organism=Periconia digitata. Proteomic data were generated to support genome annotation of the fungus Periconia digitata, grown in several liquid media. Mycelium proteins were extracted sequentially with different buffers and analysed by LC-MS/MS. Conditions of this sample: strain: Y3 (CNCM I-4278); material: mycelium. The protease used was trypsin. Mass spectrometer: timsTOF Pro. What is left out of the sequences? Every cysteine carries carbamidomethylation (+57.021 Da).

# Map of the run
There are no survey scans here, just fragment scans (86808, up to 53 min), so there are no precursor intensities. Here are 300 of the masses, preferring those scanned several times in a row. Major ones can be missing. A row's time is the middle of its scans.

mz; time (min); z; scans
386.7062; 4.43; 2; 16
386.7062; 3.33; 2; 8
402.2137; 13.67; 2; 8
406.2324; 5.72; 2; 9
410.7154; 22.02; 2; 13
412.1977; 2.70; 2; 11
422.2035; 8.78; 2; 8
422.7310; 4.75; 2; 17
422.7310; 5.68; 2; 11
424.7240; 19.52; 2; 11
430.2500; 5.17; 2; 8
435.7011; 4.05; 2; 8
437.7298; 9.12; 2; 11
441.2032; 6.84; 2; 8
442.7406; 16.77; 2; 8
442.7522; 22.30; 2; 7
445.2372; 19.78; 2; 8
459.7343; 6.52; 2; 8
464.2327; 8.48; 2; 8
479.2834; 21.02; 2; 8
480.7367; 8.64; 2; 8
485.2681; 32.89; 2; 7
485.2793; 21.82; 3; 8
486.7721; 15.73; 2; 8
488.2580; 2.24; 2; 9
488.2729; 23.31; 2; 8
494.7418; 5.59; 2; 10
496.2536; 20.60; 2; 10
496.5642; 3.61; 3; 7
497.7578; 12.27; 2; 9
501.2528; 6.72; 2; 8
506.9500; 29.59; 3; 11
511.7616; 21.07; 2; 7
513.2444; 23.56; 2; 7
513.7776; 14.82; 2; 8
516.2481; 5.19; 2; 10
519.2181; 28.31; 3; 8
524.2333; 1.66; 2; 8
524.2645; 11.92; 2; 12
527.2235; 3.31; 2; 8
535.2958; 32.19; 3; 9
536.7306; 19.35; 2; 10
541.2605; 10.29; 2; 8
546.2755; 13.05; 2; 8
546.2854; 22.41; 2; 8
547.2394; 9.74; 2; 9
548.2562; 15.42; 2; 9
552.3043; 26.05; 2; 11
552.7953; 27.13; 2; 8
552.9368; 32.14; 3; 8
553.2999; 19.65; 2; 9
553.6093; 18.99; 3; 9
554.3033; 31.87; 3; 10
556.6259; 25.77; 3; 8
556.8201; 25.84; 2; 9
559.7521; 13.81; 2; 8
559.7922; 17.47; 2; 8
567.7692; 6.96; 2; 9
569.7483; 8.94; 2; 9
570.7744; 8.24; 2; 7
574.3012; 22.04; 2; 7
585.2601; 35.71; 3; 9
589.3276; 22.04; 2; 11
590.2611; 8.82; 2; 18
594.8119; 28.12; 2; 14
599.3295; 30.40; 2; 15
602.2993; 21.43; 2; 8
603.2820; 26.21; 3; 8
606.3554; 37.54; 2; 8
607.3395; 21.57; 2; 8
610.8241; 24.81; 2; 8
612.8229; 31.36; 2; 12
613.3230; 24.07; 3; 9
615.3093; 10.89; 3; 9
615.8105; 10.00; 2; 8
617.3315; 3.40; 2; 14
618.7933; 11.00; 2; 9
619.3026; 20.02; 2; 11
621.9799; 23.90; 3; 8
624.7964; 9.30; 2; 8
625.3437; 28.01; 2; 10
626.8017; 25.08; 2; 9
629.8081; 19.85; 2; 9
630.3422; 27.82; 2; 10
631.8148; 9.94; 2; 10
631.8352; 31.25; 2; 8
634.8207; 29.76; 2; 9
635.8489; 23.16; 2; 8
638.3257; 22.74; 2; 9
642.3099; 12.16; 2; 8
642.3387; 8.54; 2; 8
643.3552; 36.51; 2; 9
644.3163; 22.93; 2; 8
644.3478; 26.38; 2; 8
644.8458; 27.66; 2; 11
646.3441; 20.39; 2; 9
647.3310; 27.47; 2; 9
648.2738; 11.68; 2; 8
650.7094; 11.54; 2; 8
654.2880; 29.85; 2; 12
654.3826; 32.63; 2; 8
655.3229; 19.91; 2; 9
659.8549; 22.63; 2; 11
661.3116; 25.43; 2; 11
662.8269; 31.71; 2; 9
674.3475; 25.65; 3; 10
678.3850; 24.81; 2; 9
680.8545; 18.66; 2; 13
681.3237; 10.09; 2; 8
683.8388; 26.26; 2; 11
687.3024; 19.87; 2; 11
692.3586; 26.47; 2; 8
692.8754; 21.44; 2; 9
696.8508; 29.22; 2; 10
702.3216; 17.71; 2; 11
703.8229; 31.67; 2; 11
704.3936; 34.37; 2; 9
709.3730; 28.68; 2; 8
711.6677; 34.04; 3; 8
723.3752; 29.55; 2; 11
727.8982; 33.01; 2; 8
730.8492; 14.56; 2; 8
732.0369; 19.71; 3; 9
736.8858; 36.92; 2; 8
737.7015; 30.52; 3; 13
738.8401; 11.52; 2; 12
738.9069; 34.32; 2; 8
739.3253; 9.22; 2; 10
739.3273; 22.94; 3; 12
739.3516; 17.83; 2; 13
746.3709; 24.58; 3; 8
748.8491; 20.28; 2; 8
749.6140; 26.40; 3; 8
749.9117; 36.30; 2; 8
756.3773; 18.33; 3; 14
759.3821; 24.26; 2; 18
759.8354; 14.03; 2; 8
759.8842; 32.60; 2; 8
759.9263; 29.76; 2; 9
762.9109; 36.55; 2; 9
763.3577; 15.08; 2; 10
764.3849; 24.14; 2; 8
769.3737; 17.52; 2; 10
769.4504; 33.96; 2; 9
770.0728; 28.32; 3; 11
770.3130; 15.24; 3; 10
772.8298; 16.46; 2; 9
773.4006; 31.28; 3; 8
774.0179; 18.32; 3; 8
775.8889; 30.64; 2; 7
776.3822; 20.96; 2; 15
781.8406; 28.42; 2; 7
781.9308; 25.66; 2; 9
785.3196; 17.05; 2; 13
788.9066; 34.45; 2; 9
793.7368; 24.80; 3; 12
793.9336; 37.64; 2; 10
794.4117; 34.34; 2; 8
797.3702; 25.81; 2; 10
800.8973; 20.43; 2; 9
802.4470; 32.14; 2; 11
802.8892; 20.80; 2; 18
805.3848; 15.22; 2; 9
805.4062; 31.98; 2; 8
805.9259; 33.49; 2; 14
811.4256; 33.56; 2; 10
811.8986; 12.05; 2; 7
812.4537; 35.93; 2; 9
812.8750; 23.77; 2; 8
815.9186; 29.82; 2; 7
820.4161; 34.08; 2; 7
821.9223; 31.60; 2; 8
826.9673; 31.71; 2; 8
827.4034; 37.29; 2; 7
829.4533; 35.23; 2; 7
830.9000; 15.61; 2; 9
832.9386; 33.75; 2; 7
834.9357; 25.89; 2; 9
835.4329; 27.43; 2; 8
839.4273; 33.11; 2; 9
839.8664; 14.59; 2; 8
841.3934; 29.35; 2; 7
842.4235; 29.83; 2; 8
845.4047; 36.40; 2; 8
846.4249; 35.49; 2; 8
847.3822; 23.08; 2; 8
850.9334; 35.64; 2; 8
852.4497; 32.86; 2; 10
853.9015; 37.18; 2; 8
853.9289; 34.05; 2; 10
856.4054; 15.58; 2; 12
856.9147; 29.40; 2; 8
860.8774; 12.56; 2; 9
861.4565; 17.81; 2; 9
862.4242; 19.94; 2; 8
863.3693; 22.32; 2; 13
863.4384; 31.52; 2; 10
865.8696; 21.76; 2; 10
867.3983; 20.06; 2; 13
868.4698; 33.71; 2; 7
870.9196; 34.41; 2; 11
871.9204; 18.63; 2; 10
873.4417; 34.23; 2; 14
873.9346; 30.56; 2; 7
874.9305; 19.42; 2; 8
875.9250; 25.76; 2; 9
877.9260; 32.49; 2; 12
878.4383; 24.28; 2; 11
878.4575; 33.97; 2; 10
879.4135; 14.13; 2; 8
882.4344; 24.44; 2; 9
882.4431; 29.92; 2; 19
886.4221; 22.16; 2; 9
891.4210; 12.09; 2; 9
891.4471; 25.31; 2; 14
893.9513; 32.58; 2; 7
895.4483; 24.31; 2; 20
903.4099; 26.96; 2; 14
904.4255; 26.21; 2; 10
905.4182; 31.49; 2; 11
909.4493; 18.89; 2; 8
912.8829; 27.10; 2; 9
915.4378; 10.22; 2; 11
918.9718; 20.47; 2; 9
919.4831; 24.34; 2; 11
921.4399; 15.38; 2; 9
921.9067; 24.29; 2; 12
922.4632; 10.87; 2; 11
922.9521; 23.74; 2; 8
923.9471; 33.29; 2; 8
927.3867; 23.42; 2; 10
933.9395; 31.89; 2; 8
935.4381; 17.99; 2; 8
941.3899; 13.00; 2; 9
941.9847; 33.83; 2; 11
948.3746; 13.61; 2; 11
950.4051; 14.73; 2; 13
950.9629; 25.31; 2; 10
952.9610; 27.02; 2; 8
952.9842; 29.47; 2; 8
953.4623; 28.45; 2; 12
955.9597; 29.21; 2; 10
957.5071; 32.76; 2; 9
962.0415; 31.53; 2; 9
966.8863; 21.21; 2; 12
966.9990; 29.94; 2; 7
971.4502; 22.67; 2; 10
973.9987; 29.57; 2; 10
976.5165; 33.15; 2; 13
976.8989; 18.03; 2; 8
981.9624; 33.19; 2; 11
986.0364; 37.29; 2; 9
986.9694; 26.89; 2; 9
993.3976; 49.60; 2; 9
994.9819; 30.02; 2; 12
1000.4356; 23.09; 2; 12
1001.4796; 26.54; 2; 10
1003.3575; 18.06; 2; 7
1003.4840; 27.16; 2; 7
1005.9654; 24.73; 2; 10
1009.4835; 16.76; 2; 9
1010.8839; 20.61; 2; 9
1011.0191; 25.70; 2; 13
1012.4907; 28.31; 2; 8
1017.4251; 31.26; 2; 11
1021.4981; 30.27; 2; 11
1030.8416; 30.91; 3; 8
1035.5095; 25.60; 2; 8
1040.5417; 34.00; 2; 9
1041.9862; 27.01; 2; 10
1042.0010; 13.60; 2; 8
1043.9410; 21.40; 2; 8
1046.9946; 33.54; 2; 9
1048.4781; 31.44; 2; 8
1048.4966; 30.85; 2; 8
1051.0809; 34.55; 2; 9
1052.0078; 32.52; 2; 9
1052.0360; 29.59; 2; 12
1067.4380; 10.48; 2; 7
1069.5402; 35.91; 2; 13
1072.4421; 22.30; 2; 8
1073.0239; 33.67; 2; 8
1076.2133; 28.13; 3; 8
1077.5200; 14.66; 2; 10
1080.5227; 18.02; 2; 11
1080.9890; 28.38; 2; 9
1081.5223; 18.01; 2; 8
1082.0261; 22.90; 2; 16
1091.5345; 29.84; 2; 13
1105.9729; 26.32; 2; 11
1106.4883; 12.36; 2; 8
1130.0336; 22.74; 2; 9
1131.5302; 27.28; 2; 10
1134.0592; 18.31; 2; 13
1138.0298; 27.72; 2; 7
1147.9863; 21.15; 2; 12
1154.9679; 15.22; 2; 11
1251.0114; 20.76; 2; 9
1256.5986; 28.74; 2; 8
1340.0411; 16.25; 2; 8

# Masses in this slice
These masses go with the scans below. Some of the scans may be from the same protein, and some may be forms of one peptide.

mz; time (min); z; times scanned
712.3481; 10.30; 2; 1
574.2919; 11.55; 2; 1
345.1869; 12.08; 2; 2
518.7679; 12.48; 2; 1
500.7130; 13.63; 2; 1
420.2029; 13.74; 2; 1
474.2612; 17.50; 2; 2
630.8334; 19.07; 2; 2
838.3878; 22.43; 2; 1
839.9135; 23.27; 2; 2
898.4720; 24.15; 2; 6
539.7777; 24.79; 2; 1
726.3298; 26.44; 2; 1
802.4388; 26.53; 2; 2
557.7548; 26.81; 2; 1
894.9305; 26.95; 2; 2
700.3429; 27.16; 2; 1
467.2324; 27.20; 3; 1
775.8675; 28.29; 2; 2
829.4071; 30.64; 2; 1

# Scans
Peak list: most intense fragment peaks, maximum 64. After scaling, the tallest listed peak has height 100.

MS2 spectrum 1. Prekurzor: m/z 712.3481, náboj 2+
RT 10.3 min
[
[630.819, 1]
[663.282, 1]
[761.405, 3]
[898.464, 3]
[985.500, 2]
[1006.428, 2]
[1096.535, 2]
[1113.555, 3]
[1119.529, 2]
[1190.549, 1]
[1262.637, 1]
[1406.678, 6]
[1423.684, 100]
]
Assignments:
mz,ion
761.405,y9
898.464,y10
985.500,y11
1113.555,y12
630.819,y13(2+)
663.282,b5
1006.428,b10
1119.529,b11
1190.549,b12
1096.535,y12-NH3
1423.684,p
Sequences that fit:
#1 YFQSHGGSAALASK (prob. 99%)
Source protein: Arf-GAP domain-containing protein (PDIGIT_LOCUS10279, A0A9W4UJL5)

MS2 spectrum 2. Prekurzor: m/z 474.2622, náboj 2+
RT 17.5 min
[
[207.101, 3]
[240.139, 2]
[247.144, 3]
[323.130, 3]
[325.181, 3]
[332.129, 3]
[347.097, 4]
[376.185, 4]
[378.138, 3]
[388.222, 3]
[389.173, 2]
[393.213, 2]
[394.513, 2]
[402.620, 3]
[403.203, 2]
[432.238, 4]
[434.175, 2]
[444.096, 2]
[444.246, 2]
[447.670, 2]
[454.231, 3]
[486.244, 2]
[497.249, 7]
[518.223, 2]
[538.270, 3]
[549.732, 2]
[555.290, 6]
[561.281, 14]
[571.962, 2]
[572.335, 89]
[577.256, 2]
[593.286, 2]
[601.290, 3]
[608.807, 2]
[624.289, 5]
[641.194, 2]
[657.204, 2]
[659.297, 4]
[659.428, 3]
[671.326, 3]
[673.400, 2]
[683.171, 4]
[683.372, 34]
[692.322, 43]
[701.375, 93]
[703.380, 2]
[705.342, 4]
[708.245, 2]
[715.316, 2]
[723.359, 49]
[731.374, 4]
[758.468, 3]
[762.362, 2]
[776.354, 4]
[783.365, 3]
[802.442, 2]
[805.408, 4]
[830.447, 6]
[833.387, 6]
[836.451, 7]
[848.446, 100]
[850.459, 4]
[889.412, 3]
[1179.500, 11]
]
Assignments:
mz,ion
572.335,y5
701.375,y6
848.446,y7
247.144,b2
376.185,b3
683.372,y6-H2O
830.447,y7-H2O
Sequences that fit:
#1 VFEPNITK (prob. 25%)
Source protein: glycerol kinase (PDIGIT_LOCUS3497, A0A9W4XJ69), if the peptide is right

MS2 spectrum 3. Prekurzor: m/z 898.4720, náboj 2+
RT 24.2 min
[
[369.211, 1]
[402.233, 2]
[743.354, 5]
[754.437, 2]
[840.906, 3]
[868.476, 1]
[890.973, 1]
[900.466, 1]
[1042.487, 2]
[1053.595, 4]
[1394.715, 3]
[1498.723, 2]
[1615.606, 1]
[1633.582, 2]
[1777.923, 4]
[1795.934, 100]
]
Assignments:
mz,ion
402.233,y4
754.437,y8
1053.595,y11
369.211,b4
743.354,b8
1042.487,b11
1394.715,b15
1795.934,p
Sequences that fit:
#1 SPLAGTSEPTTPAAIPSAK (prob. 60%)
Source protein: Arf-GAP domain-containing protein (PDIGIT_LOCUS10279, A0A9W4UJL5), if the peptide is right

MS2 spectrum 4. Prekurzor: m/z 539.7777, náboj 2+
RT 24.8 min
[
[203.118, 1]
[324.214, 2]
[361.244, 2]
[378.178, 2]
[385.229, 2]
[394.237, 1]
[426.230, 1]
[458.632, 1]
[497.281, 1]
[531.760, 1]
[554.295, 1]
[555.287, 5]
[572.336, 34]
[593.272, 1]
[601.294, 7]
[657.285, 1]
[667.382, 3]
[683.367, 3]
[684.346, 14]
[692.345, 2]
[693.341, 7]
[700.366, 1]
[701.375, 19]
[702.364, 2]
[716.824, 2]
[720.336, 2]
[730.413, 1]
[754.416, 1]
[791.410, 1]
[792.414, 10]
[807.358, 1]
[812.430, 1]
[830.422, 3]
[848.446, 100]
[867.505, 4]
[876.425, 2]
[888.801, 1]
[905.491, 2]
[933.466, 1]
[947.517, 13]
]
Assignments:
mz,ion
361.244,y3
572.336,y5
701.375,y6
848.446,y7
947.517,y8
378.178,b3
683.367,y6-H2O
684.346,y6-NH3
830.422,y7-H2O
203.118,a2
426.230,int PNIT
Sequences that fit:
#1 MVFEPNITK (prob. 99%)
Source protein: glycerol kinase (PDIGIT_LOCUS3497, A0A9W4XJ69)

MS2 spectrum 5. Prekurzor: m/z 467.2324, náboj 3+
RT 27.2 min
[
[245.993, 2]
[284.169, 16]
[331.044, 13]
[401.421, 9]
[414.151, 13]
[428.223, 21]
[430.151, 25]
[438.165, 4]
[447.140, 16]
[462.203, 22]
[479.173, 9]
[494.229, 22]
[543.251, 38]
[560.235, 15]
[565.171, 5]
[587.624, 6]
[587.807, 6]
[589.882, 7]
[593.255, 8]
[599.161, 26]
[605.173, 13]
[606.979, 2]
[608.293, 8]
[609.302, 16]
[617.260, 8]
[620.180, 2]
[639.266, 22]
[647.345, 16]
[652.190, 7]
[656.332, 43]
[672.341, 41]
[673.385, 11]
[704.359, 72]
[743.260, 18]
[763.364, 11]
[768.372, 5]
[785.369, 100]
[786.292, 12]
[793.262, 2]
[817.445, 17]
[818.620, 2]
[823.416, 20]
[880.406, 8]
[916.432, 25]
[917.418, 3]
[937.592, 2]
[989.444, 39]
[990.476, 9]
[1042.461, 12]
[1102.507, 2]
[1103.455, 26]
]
Assignments:
mz,ion
284.169,y2
428.223,y4
543.251,y5
656.332,y6
785.369,y7
916.432,y8
494.229,y9(2+)
608.293,y11(2+)
Sequences that fit:
#1 AILDAMELDSGHK (prob. 99%)
Source protein: glycerol kinase (PDIGIT_LOCUS3497, A0A9W4XJ69)

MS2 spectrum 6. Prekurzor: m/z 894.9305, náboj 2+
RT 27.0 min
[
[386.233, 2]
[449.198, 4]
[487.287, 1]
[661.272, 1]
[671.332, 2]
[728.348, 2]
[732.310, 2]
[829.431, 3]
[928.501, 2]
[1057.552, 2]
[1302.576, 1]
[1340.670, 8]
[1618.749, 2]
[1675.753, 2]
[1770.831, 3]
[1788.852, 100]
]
Assignments:
mz,ion
386.233,y4
487.287,y5
829.431,y8
928.501,y9
1057.552,y10
1340.670,y13
728.348,y14(2+)
1618.749,y15
1675.753,y16
449.198,b4
661.272,b6
732.310,b7
1302.576,b12
1788.852,p
Sequences that fit:
#1 LGYDPDAEVNEVTPAAK (prob. 99%)
Source protein: Arf-GAP domain-containing protein (PDIGIT_LOCUS10279, A0A9W4UJL5)

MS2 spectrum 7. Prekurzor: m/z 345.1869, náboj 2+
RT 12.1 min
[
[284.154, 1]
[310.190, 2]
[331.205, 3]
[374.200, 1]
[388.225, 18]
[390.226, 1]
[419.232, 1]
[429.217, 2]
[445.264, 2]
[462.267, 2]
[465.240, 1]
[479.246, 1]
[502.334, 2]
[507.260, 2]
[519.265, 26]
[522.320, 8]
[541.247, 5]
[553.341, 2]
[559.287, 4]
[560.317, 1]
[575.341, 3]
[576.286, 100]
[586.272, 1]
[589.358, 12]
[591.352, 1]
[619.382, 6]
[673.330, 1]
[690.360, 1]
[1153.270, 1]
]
Assignments:
mz,ion
331.205,y3
388.225,y4
519.265,y5
576.286,y6
Sequences that fit:
#1 LGMGVGR (prob. 99%)
Source protein: Arf-GAP domain-containing protein (PDIGIT_LOCUS10279, A0A9W4UJL5)

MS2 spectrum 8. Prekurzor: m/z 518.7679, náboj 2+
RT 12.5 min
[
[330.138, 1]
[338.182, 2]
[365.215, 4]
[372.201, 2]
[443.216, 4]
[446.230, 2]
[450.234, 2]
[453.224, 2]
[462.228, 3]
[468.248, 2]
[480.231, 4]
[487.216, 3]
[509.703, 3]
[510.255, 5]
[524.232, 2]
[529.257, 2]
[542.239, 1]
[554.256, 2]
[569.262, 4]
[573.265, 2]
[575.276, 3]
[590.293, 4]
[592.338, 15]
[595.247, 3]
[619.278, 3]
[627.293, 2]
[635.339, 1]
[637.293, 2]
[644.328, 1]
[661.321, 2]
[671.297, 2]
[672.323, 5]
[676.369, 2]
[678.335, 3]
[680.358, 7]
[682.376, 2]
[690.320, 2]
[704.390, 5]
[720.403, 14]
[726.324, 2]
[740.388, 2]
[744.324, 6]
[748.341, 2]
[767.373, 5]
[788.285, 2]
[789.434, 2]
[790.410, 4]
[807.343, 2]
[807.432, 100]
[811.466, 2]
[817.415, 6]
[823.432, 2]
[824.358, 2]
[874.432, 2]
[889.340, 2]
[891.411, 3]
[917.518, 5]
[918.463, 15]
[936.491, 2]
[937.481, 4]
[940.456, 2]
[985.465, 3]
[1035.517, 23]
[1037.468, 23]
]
Assignments:
mz,ion
365.215,y3
592.338,y5
720.403,y6
807.432,y7
468.248,y8(2+)
672.323,b6
789.434,y7-H2O
790.410,y7-NH3
918.463,y8-NH3
644.328,a6
510.255,p-NH3(2+)
330.138,int SQN
Sequences that fit:
#1 TQSQNIFAK (prob. 85%)
Source protein: Arf-GAP domain-containing protein (PDIGIT_LOCUS10279, A0A9W4UJL5)
Another precursor seems to contribute: YGHSIDAFK [z=2] - y6 680.358, b7 744.324, y7 817.415, y8 874.432

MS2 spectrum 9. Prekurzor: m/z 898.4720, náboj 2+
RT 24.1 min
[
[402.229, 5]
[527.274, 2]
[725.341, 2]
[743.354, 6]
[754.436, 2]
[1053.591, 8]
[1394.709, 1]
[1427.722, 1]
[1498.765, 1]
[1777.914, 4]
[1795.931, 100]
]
Assignments:
mz,ion
402.229,y4
754.436,y8
1053.591,y11
1427.722,y15
1498.765,y16
527.274,b6
743.354,b8
1394.709,b15
725.341,b8-H2O
1795.931,p
Sequences that fit:
#1 SPLAGTSEPTTPAAIPSAK (prob. 90%)
Source protein: Arf-GAP domain-containing protein (PDIGIT_LOCUS10279, A0A9W4UJL5)

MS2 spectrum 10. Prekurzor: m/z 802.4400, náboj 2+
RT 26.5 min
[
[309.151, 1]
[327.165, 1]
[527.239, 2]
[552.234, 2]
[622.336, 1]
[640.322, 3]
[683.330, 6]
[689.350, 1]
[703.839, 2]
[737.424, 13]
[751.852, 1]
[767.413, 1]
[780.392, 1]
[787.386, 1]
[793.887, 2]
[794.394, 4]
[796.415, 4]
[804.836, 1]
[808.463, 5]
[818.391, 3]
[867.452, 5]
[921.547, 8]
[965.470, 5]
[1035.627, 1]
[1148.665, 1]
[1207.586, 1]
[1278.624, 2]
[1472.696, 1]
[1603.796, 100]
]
Assignments:
mz,ion
737.424,y7
808.463,y8
921.547,y9
1148.665,y11
683.330,b7
796.415,b8
867.452,b9
552.234,b6-H2O
Sequences that fit:
#1 APEASNIIAPTPVAPR (prob. 90%)
Source protein: Arf-GAP domain-containing protein (PDIGIT_LOCUS10279, A0A9W4UJL5)

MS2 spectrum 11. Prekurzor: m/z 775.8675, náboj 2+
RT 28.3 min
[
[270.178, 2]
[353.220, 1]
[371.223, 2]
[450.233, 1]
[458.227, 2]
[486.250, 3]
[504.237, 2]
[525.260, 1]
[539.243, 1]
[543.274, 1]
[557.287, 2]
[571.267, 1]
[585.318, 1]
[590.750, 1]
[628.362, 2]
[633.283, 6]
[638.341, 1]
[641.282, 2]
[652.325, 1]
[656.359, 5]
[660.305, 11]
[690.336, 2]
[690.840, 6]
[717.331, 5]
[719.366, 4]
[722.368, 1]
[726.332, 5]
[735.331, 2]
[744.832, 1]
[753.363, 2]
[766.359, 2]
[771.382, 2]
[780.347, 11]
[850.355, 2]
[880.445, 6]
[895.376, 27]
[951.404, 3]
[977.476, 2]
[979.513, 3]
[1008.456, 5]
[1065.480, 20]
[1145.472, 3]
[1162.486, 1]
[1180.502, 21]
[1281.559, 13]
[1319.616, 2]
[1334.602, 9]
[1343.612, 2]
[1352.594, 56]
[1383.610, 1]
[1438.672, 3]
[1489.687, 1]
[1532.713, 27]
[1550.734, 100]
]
Assignments:
mz,ion
504.237,y4
633.283,y5
780.347,y6
895.376,y7
1008.456,y8
1065.480,y9
1180.502,y10
590.750,y10(2+)
1281.559,y11
641.282,y11(2+)
1352.594,y12
726.332,y13(2+)
270.178,b3
371.223,b4
486.250,b5
543.274,b6
656.359,b7
771.382,b8
1162.486,y10-H2O
717.331,y13-H2O(2+)
353.220,b4-H2O
525.260,b6-H2O
638.341,b7-H2O
753.363,b8-H2O
628.362,a7
Sequences that fit:
#1 VVATDGLDFEEAER (prob. 99%)
Source protein: Arf-GAP domain-containing protein (PDIGIT_LOCUS10279, A0A9W4UJL5)

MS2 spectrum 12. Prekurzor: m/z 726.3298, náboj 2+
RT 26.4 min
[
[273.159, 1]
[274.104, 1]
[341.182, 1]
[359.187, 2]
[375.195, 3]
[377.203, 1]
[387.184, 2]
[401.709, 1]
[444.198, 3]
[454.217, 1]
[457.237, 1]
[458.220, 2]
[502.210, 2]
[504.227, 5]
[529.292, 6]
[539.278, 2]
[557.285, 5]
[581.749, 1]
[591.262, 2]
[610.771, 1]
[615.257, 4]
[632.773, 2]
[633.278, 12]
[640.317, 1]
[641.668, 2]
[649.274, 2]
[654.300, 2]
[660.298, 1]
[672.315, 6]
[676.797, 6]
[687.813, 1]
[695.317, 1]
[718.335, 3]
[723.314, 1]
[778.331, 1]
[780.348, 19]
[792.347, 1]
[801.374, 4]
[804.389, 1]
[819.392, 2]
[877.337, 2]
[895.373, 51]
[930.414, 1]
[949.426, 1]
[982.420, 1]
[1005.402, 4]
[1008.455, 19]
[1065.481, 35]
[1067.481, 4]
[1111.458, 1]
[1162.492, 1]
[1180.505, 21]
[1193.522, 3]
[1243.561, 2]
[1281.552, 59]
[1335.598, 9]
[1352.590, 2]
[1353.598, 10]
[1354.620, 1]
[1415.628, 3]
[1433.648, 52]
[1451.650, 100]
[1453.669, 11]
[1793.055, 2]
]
Against scan 11, the neutral mass is about 99.08 Da lighter. Shared peaks include that scan's y5, y6, y7, y8, y9, y10, y11 and y12. Shifted by that mass, divided by the ion's charge: scan 11's b5 to 387.184 (b4 here), b7 to 557.285 (b6 here), b8 to 672.315 (b7 here), y13(2+) to 676.797 (y12(2+) here).
Assignments:
mz,ion
375.195,y3
633.278,y5
780.348,y6
895.373,y7
1008.455,y8
1065.481,y9
1180.505,y10
1281.552,y11
1352.590,y12
676.797,y12(2+)
387.184,b4
557.285,b6
672.315,b7
819.392,b8
1162.492,y10-H2O
581.749,y10-H2O(2+)
632.773,y11-NH3(2+)
539.278,b6-H2O
654.300,b7-H2O
801.374,b8-H2O
930.414,b9-H2O
359.187,a4
529.292,a6
1451.650,p
274.104,int TDG
Sequences that fit:
#1 VATDGLDFEEAER (prob. 99%)
Source protein: Arf-GAP domain-containing protein (PDIGIT_LOCUS10279, A0A9W4UJL5)

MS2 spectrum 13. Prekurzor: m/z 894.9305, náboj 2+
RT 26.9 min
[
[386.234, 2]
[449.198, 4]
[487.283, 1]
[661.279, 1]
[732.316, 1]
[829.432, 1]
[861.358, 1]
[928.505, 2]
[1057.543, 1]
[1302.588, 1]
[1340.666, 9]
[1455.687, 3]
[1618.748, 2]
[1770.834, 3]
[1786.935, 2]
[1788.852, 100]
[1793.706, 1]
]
The same precursor as scan 6 and at about the same time. The peaks in common include that scan's b12, y4, y5, y8, y9, y10, y13 and y15.
Assignments:
mz,ion
386.234,y4
487.283,y5
829.432,y8
928.505,y9
1057.543,y10
1340.666,y13
1455.687,y14
1618.748,y15
449.198,b4
661.279,b6
732.316,b7
861.358,b8
1302.588,b12
1788.852,p
Sequences that fit:
#1 LGYDPDAEVNEVTPAAK (prob. 99%)
Source protein: Arf-GAP domain-containing protein (PDIGIT_LOCUS10279, A0A9W4UJL5)

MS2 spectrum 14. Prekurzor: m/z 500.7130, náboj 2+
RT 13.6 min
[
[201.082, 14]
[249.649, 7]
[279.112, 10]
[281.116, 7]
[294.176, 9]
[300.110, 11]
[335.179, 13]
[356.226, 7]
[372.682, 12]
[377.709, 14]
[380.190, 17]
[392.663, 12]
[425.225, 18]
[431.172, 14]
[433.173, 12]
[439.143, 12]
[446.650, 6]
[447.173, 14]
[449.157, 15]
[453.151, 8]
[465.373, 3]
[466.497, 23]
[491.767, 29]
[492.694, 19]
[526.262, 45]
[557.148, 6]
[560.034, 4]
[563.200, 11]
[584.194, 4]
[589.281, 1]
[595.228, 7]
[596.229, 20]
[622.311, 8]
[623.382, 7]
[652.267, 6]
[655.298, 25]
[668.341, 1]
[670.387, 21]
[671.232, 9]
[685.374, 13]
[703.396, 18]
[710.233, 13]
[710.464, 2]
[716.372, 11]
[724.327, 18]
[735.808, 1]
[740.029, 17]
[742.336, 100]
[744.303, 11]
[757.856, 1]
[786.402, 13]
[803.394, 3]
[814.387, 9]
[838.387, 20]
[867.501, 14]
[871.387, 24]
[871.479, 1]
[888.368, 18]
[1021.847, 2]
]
Assignments:
mz,ion
294.176,y2
425.225,y3
526.262,y4
655.298,y5
742.336,y6
871.387,y7
724.327,y6-H2O
Sequences that fit:
#1 EESETMFK (prob. 99%)
Source protein: glycerol kinase (PDIGIT_LOCUS3497, A0A9W4XJ69)

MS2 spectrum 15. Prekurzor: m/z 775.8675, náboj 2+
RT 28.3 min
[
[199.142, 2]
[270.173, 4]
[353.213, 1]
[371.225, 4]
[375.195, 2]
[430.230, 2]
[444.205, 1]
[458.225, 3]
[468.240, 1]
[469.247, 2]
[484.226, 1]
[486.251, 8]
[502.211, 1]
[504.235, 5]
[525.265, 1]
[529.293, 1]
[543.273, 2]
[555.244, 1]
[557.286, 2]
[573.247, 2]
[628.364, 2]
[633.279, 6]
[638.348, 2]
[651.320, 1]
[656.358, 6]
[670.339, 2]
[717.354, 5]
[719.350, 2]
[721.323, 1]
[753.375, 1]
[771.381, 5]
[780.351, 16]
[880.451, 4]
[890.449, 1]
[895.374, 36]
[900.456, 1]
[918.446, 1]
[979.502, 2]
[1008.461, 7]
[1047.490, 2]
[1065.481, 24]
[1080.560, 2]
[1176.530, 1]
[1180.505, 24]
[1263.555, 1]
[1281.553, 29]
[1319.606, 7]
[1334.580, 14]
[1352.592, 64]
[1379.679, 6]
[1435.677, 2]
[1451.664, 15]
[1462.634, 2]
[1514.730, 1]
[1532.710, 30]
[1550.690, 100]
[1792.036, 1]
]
Same precursor as scan 11 and at about the same time. Shared peaks include scan 11's y5, y6, y7, y8, y9, y10, y11 and y12.
Assignments:
mz,ion
375.195,y3
504.235,y4
633.279,y5
780.351,y6
895.374,y7
1008.461,y8
1065.481,y9
1180.505,y10
1281.553,y11
1352.592,y12
1451.664,y13
199.142,b2
371.225,b4
486.251,b5
543.273,b6
656.358,b7
771.381,b8
918.446,b9
1047.490,b10
1176.530,b11
1263.555,y11-H2O
1334.580,y12-H2O
353.213,b4-H2O
468.240,b5-H2O
525.265,b6-H2O
638.348,b7-H2O
753.375,b8-H2O
628.364,a7
890.449,a9
Sequences that fit:
#1 VVATDGLDFEEAER (prob. 99%)
Source protein: Arf-GAP domain-containing protein (PDIGIT_LOCUS10279, A0A9W4UJL5)

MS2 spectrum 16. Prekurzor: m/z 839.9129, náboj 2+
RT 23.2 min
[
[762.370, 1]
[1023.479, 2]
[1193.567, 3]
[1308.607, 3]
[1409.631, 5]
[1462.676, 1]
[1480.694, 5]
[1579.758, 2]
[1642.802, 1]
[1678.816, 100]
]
Against scan 11, the neutral mass is about 128.09 Da heavier. Shifted by that mass: that scan's y7 to 1023.479 (y8 here), y9 to 1193.567 (y10 here), y10 to 1308.607 (y11 here), y11 to 1409.631 (y12 here), y12 to 1480.694 (y13 here).
Assignments:
mz,ion
1023.479,y8
1193.567,y10
1308.607,y11
1409.631,y12
1480.694,y13
1579.758,y14
1462.676,y13-H2O
Sequences that fit:
#1 VVATDGLDFEEAERK (prob. 90%)
Source protein: Arf-GAP domain-containing protein (PDIGIT_LOCUS10279, A0A9W4UJL5)

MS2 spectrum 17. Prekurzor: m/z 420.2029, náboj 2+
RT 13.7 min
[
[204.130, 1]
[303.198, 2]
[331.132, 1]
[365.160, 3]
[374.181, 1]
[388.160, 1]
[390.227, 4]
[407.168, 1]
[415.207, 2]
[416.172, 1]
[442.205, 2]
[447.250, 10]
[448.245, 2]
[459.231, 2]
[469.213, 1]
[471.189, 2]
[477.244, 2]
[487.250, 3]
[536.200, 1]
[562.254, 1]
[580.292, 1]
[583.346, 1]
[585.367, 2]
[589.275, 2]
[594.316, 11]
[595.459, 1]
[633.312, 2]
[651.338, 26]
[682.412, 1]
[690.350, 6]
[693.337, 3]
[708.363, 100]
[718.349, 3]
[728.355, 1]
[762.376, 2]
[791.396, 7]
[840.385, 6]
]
Assignments:
mz,ion
204.130,y2
303.198,y3
390.227,y4
447.250,y5
594.316,y6
651.338,y7
708.363,y8
690.350,y8-H2O
Sequences that fit:
#1 MGGFGSVGK (prob. 99%)
Source protein: Arf-GAP domain-containing protein (PDIGIT_LOCUS10279, A0A9W4UJL5)

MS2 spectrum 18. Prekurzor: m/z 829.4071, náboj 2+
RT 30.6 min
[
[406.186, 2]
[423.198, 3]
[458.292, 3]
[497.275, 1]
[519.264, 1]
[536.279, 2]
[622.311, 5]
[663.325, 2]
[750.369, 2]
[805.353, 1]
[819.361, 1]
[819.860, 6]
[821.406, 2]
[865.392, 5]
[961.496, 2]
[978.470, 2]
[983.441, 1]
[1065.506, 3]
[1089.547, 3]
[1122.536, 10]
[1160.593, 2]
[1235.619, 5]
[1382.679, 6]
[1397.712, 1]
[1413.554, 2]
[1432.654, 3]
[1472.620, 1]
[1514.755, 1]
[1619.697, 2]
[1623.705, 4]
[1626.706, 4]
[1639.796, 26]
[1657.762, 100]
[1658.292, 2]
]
Assignments:
mz,ion
622.311,y6
750.369,y7
865.392,y8
978.470,y9
1065.506,y10
1122.536,y11
1235.619,y12
423.198,b3
536.279,b4
1382.679,b13
519.264,b4-NH3
663.325,b6-NH3
Sequences that fit:
#1 QFFIGSIDQGTTSTR (prob. 99%)
Source protein: glycerol kinase (PDIGIT_LOCUS3497, A0A9W4XJ69)

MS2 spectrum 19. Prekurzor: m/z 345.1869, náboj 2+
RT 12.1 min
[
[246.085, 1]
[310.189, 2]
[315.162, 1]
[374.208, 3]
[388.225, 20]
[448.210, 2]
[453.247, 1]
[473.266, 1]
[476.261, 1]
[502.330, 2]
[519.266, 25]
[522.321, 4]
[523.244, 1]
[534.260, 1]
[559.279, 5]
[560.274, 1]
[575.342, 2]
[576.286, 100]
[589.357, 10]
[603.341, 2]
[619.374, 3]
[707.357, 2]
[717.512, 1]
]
The same precursor as scan 7 and at about the same time. Recurring here: scan 7's y4, y5 and y6.
Assignments:
mz,ion
388.225,y4
519.266,y5
576.286,y6
Sequences that fit:
#1 LGMGVGR (prob. 85%)
Source protein: Arf-GAP domain-containing protein (PDIGIT_LOCUS10279, A0A9W4UJL5)

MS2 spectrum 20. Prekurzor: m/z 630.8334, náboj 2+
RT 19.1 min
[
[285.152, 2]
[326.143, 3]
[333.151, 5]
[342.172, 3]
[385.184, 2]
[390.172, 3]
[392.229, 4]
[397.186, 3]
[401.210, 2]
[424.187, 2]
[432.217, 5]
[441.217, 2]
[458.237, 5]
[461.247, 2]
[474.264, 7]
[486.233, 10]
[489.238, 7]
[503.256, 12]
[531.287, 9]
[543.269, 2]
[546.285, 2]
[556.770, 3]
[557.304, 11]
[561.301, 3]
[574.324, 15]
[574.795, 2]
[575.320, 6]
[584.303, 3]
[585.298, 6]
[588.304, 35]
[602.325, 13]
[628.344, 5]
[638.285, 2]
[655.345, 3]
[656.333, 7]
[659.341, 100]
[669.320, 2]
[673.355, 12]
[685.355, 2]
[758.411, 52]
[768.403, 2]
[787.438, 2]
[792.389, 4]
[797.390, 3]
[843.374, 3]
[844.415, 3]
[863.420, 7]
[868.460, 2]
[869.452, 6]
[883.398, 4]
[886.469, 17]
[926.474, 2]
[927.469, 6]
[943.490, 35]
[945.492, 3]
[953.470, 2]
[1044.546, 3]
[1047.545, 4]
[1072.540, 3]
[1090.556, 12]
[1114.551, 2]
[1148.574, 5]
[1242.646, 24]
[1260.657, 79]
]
Assignments:
mz,ion
474.264,y6
531.287,y7
588.304,y8
659.341,y9
758.411,y10
886.469,y11
943.490,y12
1090.556,y13
503.256,b5
602.325,b6
673.355,b7
844.415,b10
1114.551,b14
869.452,y11-NH3
926.474,y12-NH3
486.233,b5-NH3
585.298,b6-NH3
655.345,b7-H2O
656.333,b7-NH3
1260.657,p
285.152,int GQV
333.151,int FGQ
390.172,int GFGQ
Sequences that fit:
#1 LGFGQVAGGGGAAAK (prob. 99%)
Source protein: Arf-GAP domain-containing protein (PDIGIT_LOCUS10279, A0A9W4UJL5)

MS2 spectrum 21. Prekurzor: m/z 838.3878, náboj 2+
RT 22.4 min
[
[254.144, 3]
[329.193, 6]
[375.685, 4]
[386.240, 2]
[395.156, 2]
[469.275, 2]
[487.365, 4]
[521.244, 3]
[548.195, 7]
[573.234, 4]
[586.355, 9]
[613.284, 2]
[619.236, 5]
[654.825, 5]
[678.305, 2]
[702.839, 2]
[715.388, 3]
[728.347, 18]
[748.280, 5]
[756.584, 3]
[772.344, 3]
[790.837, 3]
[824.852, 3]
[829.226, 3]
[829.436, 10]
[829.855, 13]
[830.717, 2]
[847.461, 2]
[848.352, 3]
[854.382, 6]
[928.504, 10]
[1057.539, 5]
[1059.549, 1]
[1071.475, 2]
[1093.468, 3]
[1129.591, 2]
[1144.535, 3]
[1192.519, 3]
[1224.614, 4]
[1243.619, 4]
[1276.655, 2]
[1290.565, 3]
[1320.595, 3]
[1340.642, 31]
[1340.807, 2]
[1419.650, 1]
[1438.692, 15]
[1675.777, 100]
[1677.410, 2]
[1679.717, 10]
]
Compared with scan 6, the neutral mass is about 113.09 Da lighter. Shared peaks include that scan's y4, y8, y9, y10 and y14(2+). Moved by the same mass: that scan's b6 to 548.195 (b5 here), b7 to 619.236 (b6 here).
Assignments:
mz,ion
386.240,y4
586.355,y6
715.388,y7
829.436,y8
928.504,y9
1057.539,y10
1243.619,y12
728.347,y14(2+)
548.195,b5
619.236,b6
748.280,b7
1290.565,b12
469.275,y5-H2O
1438.692,y14-NH3
1675.777,p
Sequences that fit:
#1 GYDPDAEVNEVTPAAK (prob. 99%)
Source protein: Arf-GAP domain-containing protein (PDIGIT_LOCUS10279, A0A9W4UJL5)

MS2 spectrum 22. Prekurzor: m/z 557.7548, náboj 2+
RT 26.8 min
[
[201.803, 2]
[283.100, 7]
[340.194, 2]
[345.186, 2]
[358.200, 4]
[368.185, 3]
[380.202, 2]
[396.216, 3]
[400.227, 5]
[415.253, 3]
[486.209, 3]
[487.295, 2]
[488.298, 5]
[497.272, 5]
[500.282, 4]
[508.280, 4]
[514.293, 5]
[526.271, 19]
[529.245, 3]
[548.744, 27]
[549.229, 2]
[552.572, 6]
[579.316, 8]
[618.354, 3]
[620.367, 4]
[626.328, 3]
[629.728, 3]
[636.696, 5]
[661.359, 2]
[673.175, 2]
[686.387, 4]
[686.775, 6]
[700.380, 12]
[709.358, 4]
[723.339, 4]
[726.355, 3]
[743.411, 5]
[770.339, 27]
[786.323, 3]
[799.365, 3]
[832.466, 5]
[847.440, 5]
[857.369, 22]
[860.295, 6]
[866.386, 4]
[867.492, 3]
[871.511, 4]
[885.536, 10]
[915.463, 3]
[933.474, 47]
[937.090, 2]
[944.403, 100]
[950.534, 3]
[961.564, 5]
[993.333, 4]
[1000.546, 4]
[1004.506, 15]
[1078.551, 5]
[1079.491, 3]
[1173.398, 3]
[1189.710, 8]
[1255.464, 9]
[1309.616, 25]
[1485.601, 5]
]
Assignments:
mz,ion
526.271,y4
770.339,y6
857.369,y7
944.403,y8
529.245,y9(2+)
Sequences that fit:
#1 GISSDEFFGR (prob. 99%)
Source protein: Arf-GAP domain-containing protein (PDIGIT_LOCUS10279, A0A9W4UJL5)

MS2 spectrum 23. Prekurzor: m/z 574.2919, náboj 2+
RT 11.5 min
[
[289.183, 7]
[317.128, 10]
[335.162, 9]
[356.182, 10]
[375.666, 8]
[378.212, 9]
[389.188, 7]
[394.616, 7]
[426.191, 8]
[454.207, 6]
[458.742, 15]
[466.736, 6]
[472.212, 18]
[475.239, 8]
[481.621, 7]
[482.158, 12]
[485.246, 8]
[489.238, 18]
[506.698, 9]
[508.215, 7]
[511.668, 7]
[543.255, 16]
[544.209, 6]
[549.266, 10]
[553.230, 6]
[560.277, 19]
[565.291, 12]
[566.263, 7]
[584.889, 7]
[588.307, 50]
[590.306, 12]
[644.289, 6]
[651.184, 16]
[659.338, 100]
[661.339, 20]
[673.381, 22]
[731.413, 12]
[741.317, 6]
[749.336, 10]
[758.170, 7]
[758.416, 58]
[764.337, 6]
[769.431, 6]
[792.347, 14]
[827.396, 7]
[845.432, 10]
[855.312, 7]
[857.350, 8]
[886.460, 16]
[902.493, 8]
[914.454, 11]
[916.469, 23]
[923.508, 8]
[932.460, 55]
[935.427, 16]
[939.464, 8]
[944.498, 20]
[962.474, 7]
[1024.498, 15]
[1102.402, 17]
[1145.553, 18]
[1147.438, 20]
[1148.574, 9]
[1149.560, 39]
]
Relative to scan 20, the neutral mass is about 113.08 Da lighter. Recurring here: scan 20's y8, y9, y10 and y11. Moved by the same mass: scan 20's b6 to 489.238 (b5 here), b7 to 560.277 (b6 here).
Assignments:
mz,ion
289.183,y3
588.307,y8
659.338,y9
758.416,y10
886.460,y11
489.238,b5
560.277,b6
472.212,b5-NH3
543.255,b6-NH3
565.291,p-H2O(2+)
Sequences that fit:
#1 GFGQVAGGGGAAAK (prob. 90%)
Source protein: Arf-GAP domain-containing protein (PDIGIT_LOCUS10279, A0A9W4UJL5)

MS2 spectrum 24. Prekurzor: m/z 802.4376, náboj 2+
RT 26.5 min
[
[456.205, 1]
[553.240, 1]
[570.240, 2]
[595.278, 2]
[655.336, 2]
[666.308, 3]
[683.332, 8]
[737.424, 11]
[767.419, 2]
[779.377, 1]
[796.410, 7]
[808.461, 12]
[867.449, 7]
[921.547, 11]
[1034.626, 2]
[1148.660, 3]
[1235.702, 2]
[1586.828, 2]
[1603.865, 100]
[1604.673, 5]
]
Same precursor as scan 10 and at about the same time. Recurring here: that scan's b7, b8, b9, y7, y8, y9 and y11.
Assignments:
mz,ion
737.424,y7
808.461,y8
921.547,y9
1034.626,y10
1148.660,y11
1235.702,y12
456.205,b5
683.332,b7
796.410,b8
867.449,b9
666.308,b7-NH3
655.336,a7
1603.865,p
Sequences that fit:
#1 APEASNIIAPTPVAPR (prob. 90%)
Source protein: Arf-GAP domain-containing protein (PDIGIT_LOCUS10279, A0A9W4UJL5)

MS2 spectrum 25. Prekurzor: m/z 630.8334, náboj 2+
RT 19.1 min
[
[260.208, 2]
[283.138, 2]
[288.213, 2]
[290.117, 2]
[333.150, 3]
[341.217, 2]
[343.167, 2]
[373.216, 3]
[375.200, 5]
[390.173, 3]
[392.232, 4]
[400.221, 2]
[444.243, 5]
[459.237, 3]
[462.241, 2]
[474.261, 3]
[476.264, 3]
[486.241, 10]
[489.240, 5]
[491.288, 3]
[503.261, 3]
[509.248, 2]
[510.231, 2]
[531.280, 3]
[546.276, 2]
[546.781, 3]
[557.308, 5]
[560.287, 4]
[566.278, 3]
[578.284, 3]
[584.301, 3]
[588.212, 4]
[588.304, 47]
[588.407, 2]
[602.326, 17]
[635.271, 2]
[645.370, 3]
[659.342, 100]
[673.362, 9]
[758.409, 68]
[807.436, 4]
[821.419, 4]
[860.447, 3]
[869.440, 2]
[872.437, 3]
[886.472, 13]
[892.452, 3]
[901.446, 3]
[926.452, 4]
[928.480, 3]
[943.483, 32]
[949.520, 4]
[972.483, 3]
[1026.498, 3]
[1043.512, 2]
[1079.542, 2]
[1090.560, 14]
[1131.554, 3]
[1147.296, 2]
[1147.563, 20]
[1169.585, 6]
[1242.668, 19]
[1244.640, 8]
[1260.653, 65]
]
The same precursor as scan 20 and at about the same time. Shared peaks include that scan's y6, y7, y8, y9, y10, y11, y12 and y13.
Assignments:
mz,ion
474.261,y6
531.280,y7
588.304,y8
659.342,y9
758.409,y10
886.472,y11
943.483,y12
1090.560,y13
1147.563,y14
375.200,b4
503.261,b5
602.326,b6
673.362,b7
901.446,b11
972.483,b12
1043.512,b13
400.221,y5-NH3
869.440,y11-NH3
926.452,y12-NH3
486.241,b5-NH3
1026.498,b13-NH3
645.370,a7
1260.653,p
390.173,int GFGQ
Sequences that fit:
#1 LGFGQVAGGGGAAAK (prob. 99%)
Source protein: Arf-GAP domain-containing protein (PDIGIT_LOCUS10279, A0A9W4UJL5)

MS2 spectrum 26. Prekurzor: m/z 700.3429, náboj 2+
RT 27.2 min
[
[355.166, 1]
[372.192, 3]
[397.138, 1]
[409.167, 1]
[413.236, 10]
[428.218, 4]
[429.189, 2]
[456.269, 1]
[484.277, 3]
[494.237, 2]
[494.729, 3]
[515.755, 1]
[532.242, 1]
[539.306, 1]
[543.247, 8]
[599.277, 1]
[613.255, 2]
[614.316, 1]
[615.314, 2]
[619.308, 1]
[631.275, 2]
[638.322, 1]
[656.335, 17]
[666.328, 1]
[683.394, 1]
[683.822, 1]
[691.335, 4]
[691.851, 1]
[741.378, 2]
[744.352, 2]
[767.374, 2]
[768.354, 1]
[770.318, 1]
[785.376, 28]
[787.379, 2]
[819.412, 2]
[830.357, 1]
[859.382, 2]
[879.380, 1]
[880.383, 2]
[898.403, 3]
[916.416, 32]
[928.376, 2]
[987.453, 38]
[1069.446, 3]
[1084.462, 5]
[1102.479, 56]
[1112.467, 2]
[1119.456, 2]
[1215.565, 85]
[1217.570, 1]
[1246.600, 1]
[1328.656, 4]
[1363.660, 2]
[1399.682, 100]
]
Same neutral mass as scan 5, at another charge and at about the same time. Recurring here: scan 5's y4, y5, y6, y7, y8 and y9(2+).
Assignments:
mz,ion
428.218,y4
543.247,y5
656.335,y6
785.376,y7
916.416,y8
987.453,y9
494.237,y9(2+)
1102.479,y10
1215.565,y11
1328.656,y12
413.236,b4
484.277,b5
615.314,b6
744.352,b7
638.322,y6-H2O
767.374,y7-H2O
768.354,y7-NH3
898.403,y8-H2O
1084.462,y10-H2O
599.277,y11-H2O(2+)
691.335,p-H2O(2+)
1399.682,p
Sequences that fit:
#1 AILDAMELDSGHK (prob. 99%)
Source protein: glycerol kinase (PDIGIT_LOCUS3497, A0A9W4XJ69)

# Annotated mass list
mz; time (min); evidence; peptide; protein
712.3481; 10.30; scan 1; YFQSHGGSAALASK; Arf-GAP domain-containing protein (A0A9W4UJL5)
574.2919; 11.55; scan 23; GFGQVAGGGGAAAK; Arf-GAP domain-containing protein (A0A9W4UJL5)
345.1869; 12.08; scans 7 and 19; LGMGVGR; Arf-GAP domain-containing protein (A0A9W4UJL5)
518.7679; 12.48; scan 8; TQSQNIFAK; Arf-GAP domain-containing protein (A0A9W4UJL5)
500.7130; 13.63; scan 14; EESETMFK; glycerol kinase (A0A9W4XJ69)
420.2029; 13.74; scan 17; MGGFGSVGK; Arf-GAP domain-containing protein (A0A9W4UJL5)
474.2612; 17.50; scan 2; VFEPNITK (only a guess); glycerol kinase (A0A9W4XJ69), if the peptide is right
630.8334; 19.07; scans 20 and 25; LGFGQVAGGGGAAAK; Arf-GAP domain-containing protein (A0A9W4UJL5)
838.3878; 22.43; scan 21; GYDPDAEVNEVTPAAK; Arf-GAP domain-containing protein (A0A9W4UJL5)
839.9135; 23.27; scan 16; VVATDGLDFEEAERK; Arf-GAP domain-containing protein (A0A9W4UJL5)
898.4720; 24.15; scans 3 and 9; SPLAGTSEPTTPAAIPSAK; Arf-GAP domain-containing protein (A0A9W4UJL5)
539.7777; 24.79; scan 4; MVFEPNITK; glycerol kinase (A0A9W4XJ69)
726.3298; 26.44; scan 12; VATDGLDFEEAER; Arf-GAP domain-containing protein (A0A9W4UJL5)
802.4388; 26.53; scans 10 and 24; APEASNIIAPTPVAPR; Arf-GAP domain-containing protein (A0A9W4UJL5)
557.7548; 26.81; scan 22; GISSDEFFGR; Arf-GAP domain-containing protein (A0A9W4UJL5)
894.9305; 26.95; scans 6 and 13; LGYDPDAEVNEVTPAAK; Arf-GAP domain-containing protein (A0A9W4UJL5)
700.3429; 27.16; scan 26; AILDAMELDSGHK; glycerol kinase (A0A9W4XJ69)
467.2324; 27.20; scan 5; AILDAMELDSGHK; glycerol kinase (A0A9W4XJ69)
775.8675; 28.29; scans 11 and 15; VVATDGLDFEEAER; Arf-GAP domain-containing protein (A0A9W4UJL5)
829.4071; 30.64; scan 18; QFFIGSIDQGTTSTR; glycerol kinase (A0A9W4XJ69)

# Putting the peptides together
- Scans 1, 6, 7, 8, 9, 10, 11, 12, 13, 15, 16, 17, 19, 20, 21, 22, 23, 24 and 25: 14 peptides of Arf-GAP domain-containing protein (PDIGIT_LOCUS10279, A0A9W4UJL5). These scans cover residues 7-15, 89-102, 202-220, 250-264, 275-291, 294-309, 329-350, 356-364 and 383-392 of its 480 residues. Scan 3 may belong here too.
- Scans 4, 5, 14, 18 and 26: 4 peptides of glycerol kinase (PDIGIT_LOCUS3497, A0A9W4XJ69). These scans cover residues 35-49, 432-444 and 511-527 of its 551 residues. Scan 2 may belong here too.